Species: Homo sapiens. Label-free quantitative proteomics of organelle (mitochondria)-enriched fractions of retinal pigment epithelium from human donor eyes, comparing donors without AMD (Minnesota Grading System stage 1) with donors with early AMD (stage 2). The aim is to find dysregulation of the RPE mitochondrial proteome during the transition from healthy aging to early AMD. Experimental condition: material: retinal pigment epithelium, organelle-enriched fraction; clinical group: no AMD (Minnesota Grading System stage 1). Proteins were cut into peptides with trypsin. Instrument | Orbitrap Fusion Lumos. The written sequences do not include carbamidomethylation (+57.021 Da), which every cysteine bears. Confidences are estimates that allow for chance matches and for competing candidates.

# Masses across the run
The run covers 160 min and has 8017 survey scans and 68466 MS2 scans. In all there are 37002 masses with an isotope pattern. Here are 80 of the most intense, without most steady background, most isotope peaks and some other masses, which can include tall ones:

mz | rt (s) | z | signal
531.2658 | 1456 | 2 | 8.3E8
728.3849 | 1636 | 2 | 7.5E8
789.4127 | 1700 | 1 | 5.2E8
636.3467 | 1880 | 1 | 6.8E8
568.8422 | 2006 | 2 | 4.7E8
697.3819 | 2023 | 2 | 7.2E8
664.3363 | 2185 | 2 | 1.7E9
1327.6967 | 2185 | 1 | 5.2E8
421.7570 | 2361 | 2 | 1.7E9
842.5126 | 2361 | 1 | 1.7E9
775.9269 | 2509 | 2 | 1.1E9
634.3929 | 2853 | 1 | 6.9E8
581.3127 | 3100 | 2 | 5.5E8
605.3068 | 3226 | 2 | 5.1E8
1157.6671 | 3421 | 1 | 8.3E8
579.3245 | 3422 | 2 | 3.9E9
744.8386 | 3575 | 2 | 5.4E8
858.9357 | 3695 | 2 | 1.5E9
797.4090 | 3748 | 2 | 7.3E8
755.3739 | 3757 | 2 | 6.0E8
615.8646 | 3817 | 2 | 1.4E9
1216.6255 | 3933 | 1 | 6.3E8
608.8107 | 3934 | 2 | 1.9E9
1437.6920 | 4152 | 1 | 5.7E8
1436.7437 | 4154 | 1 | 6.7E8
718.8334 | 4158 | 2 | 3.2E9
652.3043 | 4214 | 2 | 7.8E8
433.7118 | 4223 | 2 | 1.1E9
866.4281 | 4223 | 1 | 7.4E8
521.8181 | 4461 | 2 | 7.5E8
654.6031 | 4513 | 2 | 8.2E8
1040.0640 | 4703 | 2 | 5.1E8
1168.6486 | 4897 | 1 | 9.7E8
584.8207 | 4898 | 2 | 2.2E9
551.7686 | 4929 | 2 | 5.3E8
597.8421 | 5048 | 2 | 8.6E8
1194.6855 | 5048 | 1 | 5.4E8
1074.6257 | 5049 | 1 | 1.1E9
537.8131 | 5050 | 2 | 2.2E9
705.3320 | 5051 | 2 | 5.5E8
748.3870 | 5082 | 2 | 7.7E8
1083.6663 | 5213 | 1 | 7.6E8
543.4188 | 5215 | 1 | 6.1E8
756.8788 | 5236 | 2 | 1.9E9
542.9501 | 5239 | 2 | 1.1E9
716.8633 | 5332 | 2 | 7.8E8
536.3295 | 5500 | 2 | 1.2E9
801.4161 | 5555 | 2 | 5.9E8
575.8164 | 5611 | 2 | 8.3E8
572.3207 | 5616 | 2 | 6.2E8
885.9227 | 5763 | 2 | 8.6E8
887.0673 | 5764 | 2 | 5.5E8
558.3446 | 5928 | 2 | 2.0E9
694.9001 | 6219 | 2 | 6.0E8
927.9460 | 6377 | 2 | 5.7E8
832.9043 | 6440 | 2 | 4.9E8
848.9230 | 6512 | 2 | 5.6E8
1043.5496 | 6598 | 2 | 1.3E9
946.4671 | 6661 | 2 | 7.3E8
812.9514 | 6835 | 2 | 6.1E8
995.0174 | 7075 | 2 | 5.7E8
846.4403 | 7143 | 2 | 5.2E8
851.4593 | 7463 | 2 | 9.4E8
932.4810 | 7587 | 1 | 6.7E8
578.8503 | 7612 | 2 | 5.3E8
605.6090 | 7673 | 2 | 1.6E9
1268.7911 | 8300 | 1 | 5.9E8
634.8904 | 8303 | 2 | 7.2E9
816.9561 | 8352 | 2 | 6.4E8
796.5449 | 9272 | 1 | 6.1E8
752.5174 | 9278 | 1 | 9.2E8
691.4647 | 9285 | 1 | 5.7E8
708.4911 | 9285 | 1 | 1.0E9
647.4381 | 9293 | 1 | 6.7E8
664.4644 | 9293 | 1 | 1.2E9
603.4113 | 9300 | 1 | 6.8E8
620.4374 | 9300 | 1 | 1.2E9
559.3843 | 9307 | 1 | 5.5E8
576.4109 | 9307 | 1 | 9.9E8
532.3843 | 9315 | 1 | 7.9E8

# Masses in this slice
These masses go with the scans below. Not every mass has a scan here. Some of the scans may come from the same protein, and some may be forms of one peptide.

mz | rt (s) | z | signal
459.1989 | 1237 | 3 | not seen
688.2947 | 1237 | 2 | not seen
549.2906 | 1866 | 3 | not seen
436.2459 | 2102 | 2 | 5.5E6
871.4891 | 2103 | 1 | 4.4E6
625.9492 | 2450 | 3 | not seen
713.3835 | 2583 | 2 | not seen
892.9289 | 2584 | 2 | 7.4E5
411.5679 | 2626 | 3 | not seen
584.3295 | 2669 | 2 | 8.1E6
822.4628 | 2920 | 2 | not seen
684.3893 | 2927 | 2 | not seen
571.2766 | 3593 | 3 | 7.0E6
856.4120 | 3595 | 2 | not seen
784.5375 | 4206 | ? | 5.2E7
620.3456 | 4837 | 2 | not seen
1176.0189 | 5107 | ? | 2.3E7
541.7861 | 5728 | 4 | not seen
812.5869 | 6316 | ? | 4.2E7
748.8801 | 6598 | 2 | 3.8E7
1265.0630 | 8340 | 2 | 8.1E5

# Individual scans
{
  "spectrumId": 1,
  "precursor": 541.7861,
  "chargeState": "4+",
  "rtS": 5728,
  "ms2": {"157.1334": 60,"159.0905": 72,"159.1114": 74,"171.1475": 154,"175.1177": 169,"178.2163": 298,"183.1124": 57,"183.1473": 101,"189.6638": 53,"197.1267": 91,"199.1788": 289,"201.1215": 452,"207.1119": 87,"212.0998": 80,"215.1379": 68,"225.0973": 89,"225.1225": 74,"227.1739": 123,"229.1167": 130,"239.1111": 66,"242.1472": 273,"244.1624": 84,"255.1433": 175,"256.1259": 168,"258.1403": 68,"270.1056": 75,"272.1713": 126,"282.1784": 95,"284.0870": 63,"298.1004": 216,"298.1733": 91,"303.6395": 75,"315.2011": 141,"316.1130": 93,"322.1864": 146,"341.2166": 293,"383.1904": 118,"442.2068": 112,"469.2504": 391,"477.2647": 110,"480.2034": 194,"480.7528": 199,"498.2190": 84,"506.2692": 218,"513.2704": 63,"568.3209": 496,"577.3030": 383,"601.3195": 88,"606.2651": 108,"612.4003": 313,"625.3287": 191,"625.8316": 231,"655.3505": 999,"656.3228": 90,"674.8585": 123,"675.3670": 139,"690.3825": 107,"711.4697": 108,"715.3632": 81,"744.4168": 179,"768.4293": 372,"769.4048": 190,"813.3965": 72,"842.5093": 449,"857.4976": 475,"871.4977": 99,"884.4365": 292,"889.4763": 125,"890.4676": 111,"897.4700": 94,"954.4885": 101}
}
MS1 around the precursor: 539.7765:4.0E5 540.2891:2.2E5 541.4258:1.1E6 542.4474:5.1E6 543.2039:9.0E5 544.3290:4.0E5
Likeliest peptide: HSPFHLLAGLQDGTLAAYPR 0.90
Fragment assignments: 175.12: y1, 225.10: b2, 255.14: y2-NH3, 272.17: y2, 303.64: b5^2, 480.75: b9^2, 506.27: y4, 577.30: y5, 601.32: b11^2, 606.27: b5, 690.38: y6
Apparently also in the isolation window: EGELSVFFR [z=2] - 316.11: b3, 322.19: y2, 469.25: y3, 568.32: y4, 655.35: y5, 768.43: y6, 897.47: y7

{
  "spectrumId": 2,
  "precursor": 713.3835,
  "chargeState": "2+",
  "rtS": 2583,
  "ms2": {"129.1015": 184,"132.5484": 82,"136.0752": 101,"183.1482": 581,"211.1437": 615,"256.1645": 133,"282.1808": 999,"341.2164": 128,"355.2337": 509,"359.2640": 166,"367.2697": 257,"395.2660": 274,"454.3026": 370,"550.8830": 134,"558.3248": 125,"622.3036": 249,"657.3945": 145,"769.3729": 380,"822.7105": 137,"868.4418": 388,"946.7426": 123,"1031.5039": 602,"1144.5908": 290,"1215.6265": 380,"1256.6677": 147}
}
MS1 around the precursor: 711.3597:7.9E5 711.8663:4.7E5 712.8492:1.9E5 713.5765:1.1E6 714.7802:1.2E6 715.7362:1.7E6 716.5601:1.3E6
Likeliest peptide: PLALYVFSHNHK 0.99
Fragment assignments: 129.10: y1-H2O, 136.08: immonium Y, 183.15: a2, 211.14: b2, 282.18: b3, 367.27: a4, 395.27: b4, 558.32: b5, 622.30: y5, 657.39: b6, 769.37: y6, 868.44: y7, 1031.50: y8, 1144.59: y9, 1215.63: y10

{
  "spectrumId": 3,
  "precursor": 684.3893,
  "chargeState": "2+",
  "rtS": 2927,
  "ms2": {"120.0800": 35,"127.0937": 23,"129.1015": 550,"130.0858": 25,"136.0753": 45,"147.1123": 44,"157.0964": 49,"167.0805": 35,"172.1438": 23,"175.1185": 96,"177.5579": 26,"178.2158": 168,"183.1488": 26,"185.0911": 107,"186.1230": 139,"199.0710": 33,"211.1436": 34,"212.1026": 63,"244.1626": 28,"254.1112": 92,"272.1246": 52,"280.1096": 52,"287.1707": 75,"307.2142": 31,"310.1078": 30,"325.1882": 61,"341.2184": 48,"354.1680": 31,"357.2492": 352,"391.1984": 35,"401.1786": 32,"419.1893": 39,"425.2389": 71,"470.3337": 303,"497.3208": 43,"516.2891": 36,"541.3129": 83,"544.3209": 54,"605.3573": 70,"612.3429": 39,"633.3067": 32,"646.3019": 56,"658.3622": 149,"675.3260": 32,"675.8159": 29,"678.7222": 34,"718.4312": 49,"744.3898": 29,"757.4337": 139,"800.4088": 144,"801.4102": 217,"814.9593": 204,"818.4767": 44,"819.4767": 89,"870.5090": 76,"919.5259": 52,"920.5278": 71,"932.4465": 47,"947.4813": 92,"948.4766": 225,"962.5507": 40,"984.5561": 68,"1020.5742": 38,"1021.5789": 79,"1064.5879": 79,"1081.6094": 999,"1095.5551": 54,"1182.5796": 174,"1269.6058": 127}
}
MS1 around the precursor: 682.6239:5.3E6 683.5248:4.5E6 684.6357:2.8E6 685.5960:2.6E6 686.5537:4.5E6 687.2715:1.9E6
Likeliest peptide: TGKPNLVNGLQAR 0.99
Fragment assignments: 175.12: y1, 287.17: b3, 325.19: int(PNL), 541.31: y10^2, 544.32: y5, 605.36: y11^2, 658.36: y6, 757.43: y7, 870.51: y8, 984.56: y9, 1064.59: y10-NH3, 1081.61: y10

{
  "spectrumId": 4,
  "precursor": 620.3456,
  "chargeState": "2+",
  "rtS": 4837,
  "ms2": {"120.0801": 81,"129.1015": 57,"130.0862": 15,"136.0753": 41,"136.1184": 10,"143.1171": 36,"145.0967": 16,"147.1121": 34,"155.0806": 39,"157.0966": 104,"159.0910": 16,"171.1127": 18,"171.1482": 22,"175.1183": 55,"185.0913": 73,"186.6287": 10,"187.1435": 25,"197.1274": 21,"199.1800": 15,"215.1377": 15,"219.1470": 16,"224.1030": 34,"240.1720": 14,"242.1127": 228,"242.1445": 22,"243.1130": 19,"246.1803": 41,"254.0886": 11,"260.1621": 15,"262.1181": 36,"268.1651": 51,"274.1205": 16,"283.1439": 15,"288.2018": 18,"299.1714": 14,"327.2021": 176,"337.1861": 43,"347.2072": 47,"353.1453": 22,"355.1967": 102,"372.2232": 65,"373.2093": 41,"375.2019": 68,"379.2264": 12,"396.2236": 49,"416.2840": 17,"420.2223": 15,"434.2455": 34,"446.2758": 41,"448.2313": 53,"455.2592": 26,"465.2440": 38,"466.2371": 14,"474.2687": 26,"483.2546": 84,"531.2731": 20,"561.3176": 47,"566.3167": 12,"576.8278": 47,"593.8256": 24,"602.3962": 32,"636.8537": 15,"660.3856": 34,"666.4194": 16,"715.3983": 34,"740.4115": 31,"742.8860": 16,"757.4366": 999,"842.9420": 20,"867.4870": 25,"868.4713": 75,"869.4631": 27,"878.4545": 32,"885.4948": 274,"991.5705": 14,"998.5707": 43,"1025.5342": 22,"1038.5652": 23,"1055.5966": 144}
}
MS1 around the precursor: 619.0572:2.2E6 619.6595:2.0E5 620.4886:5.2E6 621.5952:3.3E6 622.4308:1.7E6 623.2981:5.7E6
Likeliest peptide: SPGLQPVLCLR 0.99
Fragment assignments: 143.12: int(GL-CO), 155.08: int(PG), 157.10: a2, 171.11: int(GL), 175.12: y1, 185.09: b2, 197.13: int(PV), 224.10: b3-H2O, 242.11: b3, 268.17: int(PGL), 274.12: int(LC), 288.20: y2, 299.17: int(GLQ), 327.20: a4, 337.19: b4-H2O, 355.20: b4, 396.22: int(PGLQ), 448.23: y3, 455.26: a5, 465.24: b5-H2O, 483.25: b5, 561.32: y4, 576.83: y10^2, 660.39: y5, 740.41: y6-NH3, 757.44: y6, 868.47: y7-NH3, 885.49: y7, 998.57: y8, 1038.57: y9-NH3, 1055.60: y9

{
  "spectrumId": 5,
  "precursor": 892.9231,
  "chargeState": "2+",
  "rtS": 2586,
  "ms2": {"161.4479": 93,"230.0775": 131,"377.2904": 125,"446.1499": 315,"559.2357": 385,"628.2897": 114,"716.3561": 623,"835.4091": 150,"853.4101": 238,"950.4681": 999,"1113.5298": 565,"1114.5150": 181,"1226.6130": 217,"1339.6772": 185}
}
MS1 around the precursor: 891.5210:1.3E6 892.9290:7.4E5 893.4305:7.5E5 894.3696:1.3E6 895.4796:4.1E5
Likeliest peptide: DNTDLIYPHPNASAEK 0.99
Fragment assignments: 230.08: b2, 446.15: b4, 559.24: b5, 716.36: y7, 835.41: y15^2, 853.41: y8, 950.47: y9, 1113.53: y10, 1226.61: y11

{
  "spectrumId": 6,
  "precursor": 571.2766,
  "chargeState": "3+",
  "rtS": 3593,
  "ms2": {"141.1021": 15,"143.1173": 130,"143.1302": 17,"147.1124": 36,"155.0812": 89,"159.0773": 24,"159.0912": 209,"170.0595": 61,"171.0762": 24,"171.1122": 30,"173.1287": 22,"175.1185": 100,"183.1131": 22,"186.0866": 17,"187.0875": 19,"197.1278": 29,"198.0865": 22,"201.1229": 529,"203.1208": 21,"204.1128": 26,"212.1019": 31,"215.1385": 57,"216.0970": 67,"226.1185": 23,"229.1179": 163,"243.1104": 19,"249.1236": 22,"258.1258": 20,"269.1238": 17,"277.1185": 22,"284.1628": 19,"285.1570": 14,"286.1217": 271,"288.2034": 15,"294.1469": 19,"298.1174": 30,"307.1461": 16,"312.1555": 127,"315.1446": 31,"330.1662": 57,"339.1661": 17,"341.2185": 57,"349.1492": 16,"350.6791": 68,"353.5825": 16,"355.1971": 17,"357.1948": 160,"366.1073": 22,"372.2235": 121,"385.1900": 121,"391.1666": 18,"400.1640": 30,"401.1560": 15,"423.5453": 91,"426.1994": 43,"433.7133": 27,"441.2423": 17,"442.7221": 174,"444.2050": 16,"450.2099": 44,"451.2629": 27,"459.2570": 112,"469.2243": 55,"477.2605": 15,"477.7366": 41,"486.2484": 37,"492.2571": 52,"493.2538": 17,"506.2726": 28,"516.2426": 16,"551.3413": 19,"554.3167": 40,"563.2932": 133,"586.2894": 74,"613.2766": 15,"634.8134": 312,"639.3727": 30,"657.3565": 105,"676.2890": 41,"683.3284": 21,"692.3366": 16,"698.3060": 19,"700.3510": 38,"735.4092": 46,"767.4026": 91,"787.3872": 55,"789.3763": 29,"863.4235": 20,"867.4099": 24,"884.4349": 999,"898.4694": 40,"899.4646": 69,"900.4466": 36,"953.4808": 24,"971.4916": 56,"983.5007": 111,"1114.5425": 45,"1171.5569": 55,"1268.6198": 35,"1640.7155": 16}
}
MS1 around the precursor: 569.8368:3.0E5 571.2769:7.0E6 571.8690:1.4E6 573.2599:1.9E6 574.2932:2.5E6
Likeliest peptide: DLTNPGMVPSHGFSPR 0.99
Fragment assignments: 155.08: int(PG), 175.12: y1, 197.13: int(VP), 198.09: int(TN-H2O), 201.12: a2, 212.10: int(NP), 215.14: int(LT), 216.10: int(TN), 229.12: b2, 269.12: int(NPG), 284.16: int(VPS), 286.12: int(PGM), 312.16: b3-H2O, 330.17: b3, 350.68: y6^2, 385.19: y7-H2O^2, 400.16: int(NPGM), 426.20: b4-H2O, 433.71: y8-H2O^2, 442.72: y8^2, 444.21: b4, 492.26: y9^2, 506.27: y4, 563.29: y5, 586.29: y11^2, 613.28: int(PSHGFS), 634.81: y12^2, 683.33: y6-NH3, 700.35: y6, 787.39: y7, 867.41: y8-NH3, 884.43: y8, 983.50: y9, 1114.54: y10, 1171.56: y11, 1268.62: y12

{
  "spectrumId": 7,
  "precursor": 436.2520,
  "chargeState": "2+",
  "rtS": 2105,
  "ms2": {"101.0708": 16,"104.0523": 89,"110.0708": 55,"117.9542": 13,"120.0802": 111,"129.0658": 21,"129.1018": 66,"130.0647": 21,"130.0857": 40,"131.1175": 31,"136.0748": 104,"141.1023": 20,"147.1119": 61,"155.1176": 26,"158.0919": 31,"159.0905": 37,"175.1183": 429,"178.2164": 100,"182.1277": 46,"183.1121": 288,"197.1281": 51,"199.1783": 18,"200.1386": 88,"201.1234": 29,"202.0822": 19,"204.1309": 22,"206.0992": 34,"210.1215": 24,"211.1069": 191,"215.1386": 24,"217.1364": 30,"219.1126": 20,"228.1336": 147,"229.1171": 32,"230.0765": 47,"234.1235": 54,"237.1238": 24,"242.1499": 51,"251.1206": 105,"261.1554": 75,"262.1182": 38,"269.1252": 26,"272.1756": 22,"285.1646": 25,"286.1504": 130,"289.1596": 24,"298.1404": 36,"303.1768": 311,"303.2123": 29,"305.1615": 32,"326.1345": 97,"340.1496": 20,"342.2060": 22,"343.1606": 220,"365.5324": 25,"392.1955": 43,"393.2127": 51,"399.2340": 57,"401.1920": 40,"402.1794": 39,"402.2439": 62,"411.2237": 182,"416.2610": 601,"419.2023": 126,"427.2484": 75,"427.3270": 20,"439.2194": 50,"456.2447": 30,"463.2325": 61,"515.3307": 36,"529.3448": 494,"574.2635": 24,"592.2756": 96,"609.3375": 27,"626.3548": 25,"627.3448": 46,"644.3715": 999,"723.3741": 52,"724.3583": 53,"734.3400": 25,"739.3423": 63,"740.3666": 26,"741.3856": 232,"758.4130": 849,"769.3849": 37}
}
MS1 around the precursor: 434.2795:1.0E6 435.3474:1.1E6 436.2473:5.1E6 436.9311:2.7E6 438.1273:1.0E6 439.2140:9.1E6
Likeliest peptide: LNDLIQR 0.99
Fragment assignments: 101.07: immonium Q, 158.09: y1-NH3, 175.12: y1, 200.14: a2, 201.12: int(DL-CO), 202.08: int(ND-CO), 210.12: b2-H2O, 211.11: b2-NH3, 228.13: b2, 229.12: int(DL), 230.08: int(ND), 242.15: int(IQ), 285.16: y2-H2O, 286.15: y2-NH3, 303.18: y2, 326.13: b3-NH3, 343.16: b3, 399.23: y3-NH3, 416.26: y3, 427.25: precursor-H2O^2, 439.22: b4-NH3, 456.24: b4, 529.34: y4, 626.35: y5-H2O, 627.34: y5-NH3, 644.37: y5, 741.39: y6-NH3, 758.41: y6

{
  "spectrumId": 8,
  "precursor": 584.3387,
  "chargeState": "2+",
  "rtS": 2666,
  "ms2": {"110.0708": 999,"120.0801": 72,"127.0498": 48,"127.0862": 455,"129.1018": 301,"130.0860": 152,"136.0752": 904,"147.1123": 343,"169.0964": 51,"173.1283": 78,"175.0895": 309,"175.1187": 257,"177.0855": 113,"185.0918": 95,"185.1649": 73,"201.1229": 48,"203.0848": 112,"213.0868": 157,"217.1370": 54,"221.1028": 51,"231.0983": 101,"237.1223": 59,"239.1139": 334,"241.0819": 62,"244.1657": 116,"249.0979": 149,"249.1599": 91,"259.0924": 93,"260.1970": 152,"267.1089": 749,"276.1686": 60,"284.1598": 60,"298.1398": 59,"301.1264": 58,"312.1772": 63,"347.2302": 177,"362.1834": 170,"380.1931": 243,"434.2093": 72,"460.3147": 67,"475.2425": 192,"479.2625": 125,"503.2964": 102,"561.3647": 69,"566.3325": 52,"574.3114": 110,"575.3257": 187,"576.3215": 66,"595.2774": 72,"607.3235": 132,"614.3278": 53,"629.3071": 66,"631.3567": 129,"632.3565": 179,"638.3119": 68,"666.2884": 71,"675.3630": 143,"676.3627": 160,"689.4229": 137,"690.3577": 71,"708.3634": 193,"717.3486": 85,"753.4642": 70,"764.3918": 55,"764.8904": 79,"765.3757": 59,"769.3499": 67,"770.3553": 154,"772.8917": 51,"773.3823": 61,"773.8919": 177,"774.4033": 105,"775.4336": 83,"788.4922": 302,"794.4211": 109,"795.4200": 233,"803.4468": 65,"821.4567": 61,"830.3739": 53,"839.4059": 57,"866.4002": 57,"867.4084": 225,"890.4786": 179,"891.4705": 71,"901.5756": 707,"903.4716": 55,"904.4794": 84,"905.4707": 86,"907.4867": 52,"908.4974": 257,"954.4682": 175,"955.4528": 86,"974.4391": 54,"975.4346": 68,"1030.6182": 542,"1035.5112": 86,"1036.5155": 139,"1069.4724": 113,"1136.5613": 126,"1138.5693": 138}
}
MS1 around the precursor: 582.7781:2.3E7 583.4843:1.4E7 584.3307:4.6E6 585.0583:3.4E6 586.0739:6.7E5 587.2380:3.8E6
Likeliest peptide: HEIVQTLSLK 0.99
Fragment assignments: 110.07: immonium H, 129.10: y1-H2O, 130.09: y1-NH3, 147.11: y1, 173.13: int(LS-CO), 201.12: int(LS), 239.11: a2, 249.10: b2-H2O, 260.20: y2, 267.11: b2, 347.23: y3, 362.18: b3-H2O, 380.19: b3, 460.31: y4, 479.26: b4, 561.36: y5, 607.32: b5, 689.42: y6, 690.36: b6-H2O, 708.36: b6, 788.49: y7, 803.45: b7-H2O, 821.46: b7, 890.48: b8-H2O, 891.47: b8-NH3, 901.58: y8, 908.50: b8, 1030.62: y9

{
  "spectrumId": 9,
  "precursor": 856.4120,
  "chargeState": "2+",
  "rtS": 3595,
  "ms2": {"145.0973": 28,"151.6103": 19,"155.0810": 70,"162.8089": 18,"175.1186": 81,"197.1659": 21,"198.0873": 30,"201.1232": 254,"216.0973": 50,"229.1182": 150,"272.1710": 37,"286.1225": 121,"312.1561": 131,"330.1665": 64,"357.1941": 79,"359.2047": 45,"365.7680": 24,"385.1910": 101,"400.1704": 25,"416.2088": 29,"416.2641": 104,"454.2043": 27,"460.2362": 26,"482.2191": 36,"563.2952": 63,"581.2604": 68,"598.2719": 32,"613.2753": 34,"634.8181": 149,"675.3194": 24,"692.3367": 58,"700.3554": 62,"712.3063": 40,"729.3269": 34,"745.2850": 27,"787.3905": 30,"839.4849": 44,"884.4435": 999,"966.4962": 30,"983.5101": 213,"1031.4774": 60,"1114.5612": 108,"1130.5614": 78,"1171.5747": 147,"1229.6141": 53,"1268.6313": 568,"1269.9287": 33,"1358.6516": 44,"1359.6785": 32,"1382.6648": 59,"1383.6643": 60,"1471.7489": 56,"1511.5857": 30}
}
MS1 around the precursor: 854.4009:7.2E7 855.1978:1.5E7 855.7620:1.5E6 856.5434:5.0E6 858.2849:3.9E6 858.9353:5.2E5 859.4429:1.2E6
The same neutral mass as scan 6, at another charge and at about the same time. Shared peaks include scan 6's y6, y7, y8, y9, y10, y11, y12 and y12^2.
Likeliest peptide: DLTNPGMVPSHGFSPR 0.99
Fragment assignments: 155.08: int(PG), 175.12: y1, 198.09: int(TN-H2O), 201.12: a2, 216.10: int(TN), 229.12: b2, 272.17: y2, 286.12: int(PGM), 312.16: b3-H2O, 330.17: b3, 359.20: y3, 385.19: int(PGMV), 563.30: y5, 581.26: b6-NH3, 613.28: int(PSHGFS), 634.82: y12^2, 700.36: y6, 712.31: b7-NH3, 729.33: b7, 787.39: y7, 884.44: y8, 966.50: y9-NH3, 983.51: y9, 1114.56: y10, 1171.57: y11, 1268.63: y12, 1382.66: y13, 1383.66: y13 13C

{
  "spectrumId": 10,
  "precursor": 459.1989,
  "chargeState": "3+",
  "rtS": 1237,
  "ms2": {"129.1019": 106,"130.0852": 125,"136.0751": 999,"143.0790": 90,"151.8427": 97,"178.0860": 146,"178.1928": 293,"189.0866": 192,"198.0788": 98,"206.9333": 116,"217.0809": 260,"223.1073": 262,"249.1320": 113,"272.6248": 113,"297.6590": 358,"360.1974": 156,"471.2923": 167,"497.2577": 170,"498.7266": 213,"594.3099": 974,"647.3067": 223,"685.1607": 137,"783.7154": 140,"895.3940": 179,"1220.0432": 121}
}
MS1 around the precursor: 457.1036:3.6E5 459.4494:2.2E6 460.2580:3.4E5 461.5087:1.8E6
Likeliest peptide: YSETDADPHNAR 0.90
Fragment assignments: 136.08: immonium Y, 189.09: int(SE-CO), 217.08: int(SE), 223.11: a2, 249.13: y4^2, 297.66: y5^2, 360.20: y3, 497.26: y4, 498.73: y9^2, 594.31: y5, 895.39: y8

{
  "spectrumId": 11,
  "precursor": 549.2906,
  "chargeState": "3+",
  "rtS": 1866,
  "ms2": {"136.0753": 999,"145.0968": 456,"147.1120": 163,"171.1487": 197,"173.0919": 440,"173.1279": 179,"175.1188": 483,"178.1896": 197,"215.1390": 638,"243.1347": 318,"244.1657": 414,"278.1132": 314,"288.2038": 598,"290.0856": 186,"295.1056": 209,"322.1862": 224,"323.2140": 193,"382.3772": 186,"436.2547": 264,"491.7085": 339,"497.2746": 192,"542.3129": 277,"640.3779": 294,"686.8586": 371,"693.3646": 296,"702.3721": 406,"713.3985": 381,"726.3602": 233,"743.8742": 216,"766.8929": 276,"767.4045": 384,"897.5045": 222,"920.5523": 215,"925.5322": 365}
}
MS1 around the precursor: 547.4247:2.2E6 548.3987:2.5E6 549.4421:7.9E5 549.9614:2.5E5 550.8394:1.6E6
Likeliest peptide: no confident match

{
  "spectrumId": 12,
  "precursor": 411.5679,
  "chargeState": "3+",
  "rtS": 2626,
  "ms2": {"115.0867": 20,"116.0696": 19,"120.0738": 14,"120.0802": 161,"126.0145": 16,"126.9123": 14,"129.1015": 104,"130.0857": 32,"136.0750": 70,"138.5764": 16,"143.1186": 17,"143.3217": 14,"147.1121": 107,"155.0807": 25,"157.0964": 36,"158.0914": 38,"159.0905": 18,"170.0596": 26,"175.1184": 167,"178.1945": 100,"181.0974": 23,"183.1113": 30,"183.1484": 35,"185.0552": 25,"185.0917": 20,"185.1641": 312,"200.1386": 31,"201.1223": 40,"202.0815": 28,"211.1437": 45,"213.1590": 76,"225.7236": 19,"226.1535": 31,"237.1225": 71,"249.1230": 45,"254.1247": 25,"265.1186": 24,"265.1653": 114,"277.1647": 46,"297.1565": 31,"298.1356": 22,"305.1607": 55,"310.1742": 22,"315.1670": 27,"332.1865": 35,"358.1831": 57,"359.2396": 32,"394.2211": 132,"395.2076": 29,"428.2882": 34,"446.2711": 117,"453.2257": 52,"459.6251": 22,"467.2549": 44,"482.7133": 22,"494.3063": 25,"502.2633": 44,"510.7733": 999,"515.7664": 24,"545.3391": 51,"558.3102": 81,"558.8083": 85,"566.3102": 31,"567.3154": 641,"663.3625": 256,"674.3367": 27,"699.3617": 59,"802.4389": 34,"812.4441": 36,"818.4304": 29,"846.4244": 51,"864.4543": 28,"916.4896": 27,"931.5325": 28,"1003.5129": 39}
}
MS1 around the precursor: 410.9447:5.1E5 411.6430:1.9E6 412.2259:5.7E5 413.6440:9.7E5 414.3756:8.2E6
Likeliest peptide: VLSNRPIMFR 0.99
Fragment assignments: 120.08: immonium F, 158.09: y1-NH3, 175.12: y1, 183.11: int(LS-H2O), 183.15: int(PI-CO), 185.16: a2, 201.12: int(LS), 202.08: int(SN), 211.14: int(PI), 213.16: b2, 297.16: int(LSN-H2O), 305.16: y2-NH3, 315.17: int(LSN), 332.19: y5^2, 358.18: int(SNR), 453.23: y3, 467.25: y7^2, 502.26: y8-NH3^2, 510.77: y8^2, 558.31: y9-H2O^2, 558.81: y9-H2O^2 13C, 566.31: y4, 567.32: y9^2, 663.36: y5, 802.44: y6-NH3, 1003.51: y8-NH3

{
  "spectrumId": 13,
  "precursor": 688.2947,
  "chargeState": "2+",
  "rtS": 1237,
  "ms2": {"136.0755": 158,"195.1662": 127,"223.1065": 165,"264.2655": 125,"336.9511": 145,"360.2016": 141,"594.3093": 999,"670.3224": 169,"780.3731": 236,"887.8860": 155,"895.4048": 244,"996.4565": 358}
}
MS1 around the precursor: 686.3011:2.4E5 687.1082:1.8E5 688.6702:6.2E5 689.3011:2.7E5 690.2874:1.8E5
Same neutral mass as scan 10, in a different charge state and at about the same time. The peaks in common include scan 10's y3, y5 and y8.
Likeliest peptide: YSETDADPHNAR 0.90
Fragment assignments: 136.08: immonium Y, 223.11: a2, 360.20: y3, 594.31: y5, 780.37: y7, 895.40: y8, 996.46: y9

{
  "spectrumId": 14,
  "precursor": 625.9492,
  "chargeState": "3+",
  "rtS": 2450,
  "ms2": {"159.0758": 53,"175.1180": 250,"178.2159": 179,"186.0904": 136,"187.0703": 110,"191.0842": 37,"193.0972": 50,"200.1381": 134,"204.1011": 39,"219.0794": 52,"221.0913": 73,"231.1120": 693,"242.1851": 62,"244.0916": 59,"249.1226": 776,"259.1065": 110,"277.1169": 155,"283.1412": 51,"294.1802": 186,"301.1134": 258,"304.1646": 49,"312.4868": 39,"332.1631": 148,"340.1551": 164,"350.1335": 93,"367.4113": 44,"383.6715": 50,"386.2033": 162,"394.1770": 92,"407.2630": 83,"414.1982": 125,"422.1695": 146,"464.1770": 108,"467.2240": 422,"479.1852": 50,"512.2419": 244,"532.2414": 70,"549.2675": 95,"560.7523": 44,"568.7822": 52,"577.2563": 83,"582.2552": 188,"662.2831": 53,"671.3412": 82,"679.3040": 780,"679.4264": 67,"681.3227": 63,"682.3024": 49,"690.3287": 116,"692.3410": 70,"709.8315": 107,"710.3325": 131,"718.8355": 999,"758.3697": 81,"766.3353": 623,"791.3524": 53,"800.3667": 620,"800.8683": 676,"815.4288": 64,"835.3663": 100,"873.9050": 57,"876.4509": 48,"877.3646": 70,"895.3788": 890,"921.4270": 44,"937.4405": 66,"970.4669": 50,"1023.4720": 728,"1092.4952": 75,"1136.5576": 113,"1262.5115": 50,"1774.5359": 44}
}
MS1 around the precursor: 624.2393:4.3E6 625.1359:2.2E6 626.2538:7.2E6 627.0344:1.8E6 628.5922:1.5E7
Likeliest peptide: EFYGENIKESPDYER 0.99
Fragment assignments: 159.08: int(GE-CO), 175.12: y1, 187.07: int(GE), 193.10: int(YG-CO), 221.09: int(YG), 242.19: int(IK), 244.09: int(EN), 249.12: a2, 259.11: b2-H2O, 277.12: b2, 301.11: int(GEN), 304.16: y2, 340.16: y5^2, 350.13: int(YGE), 383.67: y6^2, 414.20: int(GENI), 422.17: b3-H2O, 464.18: int(YGEN), 467.22: y3, 512.24: y8^2, 568.78: y9^2, 582.26: y4, 662.28: y5-NH3, 679.30: y5, 681.32: y11-H2O^2, 690.33: y11^2, 709.83: y12-H2O^2, 710.33: y12-H2O^2 13C, 718.84: y12^2, 766.34: y6, 800.37: y13^2, 800.87: y13^2 13C, 835.37: b7-H2O, 873.91: y14^2, 877.36: y7-H2O, 895.38: y7, 1023.47: y8, 1092.50: b9-H2O, 1136.56: y9

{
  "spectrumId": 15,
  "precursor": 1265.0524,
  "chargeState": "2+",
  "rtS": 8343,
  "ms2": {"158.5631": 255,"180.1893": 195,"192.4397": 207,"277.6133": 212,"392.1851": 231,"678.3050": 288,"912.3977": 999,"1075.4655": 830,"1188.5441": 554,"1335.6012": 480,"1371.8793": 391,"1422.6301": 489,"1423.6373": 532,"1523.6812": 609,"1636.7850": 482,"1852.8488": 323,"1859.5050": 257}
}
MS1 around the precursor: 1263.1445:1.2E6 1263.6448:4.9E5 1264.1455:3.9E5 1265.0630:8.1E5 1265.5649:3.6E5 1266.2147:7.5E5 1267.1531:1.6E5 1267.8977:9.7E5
Likeliest peptide: SLDDSCSQLTSFLYSFCQQSR 0.90
Fragment assignments: 678.31: y5, 912.40: y7, 1075.47: y8, 1188.54: y9, 1335.60: y10, 1422.63: y11, 1423.64: y11 13C, 1523.68: y12, 1636.79: y13

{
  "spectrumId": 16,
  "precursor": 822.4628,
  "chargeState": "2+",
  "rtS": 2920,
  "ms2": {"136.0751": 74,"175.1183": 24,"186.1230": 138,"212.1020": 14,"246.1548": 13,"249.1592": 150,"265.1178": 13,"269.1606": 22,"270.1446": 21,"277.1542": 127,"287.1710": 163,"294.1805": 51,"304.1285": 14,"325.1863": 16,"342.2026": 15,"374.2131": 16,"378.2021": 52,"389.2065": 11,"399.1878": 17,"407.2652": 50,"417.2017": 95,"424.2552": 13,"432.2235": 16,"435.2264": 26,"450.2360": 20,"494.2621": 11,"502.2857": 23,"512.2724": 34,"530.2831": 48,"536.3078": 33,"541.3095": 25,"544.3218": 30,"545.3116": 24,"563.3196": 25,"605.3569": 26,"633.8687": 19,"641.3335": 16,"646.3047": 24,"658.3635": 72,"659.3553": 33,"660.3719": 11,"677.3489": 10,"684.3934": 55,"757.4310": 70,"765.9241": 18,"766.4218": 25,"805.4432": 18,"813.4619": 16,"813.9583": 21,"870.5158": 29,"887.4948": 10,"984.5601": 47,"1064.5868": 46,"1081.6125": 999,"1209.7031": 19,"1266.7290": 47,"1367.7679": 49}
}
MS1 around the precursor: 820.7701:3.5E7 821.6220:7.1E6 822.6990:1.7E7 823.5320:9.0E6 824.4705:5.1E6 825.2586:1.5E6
Compared with scan 3, the neutral mass is about 276.15 Da heavier. Recurring here: scan 3's y5, y6, y7, y8, y9, y10, y10^2 and y11^2. Moved by the same mass: that scan's b3 to 563.32 (b5 here).
Likeliest peptide: LYTGKPNLVNGLQAR 0.99
Fragment assignments: 136.08: immonium Y, 175.12: y1, 186.12: int(GK), 212.10: int(PN), 246.15: y2, 249.16: a2, 265.12: int(YT), 269.16: int(TGK-H2O), 277.15: b2, 287.17: int(TGK), 325.19: int(PNL), 374.21: y3, 378.20: b3, 424.26: int(PNLV), 435.23: b4, 450.24: int(YTGK), 541.31: y10^2, 544.32: y5, 545.31: b5-H2O, 563.32: b5, 605.36: y11^2, 633.87: y12^2, 641.33: y6-NH3, 658.36: y6, 660.37: b6, 684.39: y13^2, 757.43: y7, 765.92: y14^2, 766.42: y14^2 13C, 813.46: precursor-H2O^2, 813.96: precursor-NH3^2, 870.52: y8, 887.49: b8, 984.56: y9, 1064.59: y10-NH3, 1081.61: y10, 1209.70: y11, 1266.73: y12, 1367.77: y13

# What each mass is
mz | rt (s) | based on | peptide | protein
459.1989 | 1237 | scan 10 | YSETDADPHNAR | SCD5
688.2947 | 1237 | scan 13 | YSETDADPHNAR | SCD5
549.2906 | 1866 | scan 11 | unknown | -
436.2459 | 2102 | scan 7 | LNDLIQR | COPA (or a close relative)
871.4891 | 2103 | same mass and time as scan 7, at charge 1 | LNDLIQR | COPA (or a close relative)
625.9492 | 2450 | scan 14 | EFYGENIKESPDYER | ALDH3A2
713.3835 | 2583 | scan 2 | PLALYVFSHNHK | ALDH3A2
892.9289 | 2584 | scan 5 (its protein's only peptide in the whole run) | DNTDLIYPHPNASAEK | TBC1D2B (rests on one peptide)
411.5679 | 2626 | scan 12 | VLSNRPIMFR | G3BP1
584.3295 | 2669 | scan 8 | HEIVQTLSLK | SELENBP1
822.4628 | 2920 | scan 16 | LYTGKPNLVNGLQAR | ERG28
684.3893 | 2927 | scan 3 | TGKPNLVNGLQAR | ERG28
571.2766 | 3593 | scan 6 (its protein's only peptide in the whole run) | DLTNPGMVPSHGFSPR | GPR137B (rests on one peptide)
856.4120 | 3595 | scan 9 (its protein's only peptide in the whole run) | DLTNPGMVPSHGFSPR | GPR137B (rests on one peptide)
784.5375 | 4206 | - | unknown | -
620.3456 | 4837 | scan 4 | SPGLQPVLCLR | ARHGEF10L
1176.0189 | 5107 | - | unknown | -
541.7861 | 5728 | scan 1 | HSPFHLLAGLQDGTLAAYPR | ARHGEF10L
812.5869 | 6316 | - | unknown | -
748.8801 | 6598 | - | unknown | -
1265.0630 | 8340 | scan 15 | SLDDSCSQLTSFLYSFCQQSR | GYS1

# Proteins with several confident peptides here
- Scans 1 and 4: 2 peptides of Rho guanine nucleotide exchange factor 10-like protein (ARHGEF10L, Q9HCE6). These scans cover residues 921-951 of its 1279 residues.
- Scans 2 and 14: 2 peptides of Aldehyde dehydrogenase family 3 member A2 (ALDH3A2, P51648). These scans cover residues 267-281 and 358-369 of its 485 residues.
- Scans 3 and 16: 2 peptides of Ergosterol biosynthetic protein 28 homolog (ERG28, Q9UKR5). These scans cover residues 37-51 of its 140 residues.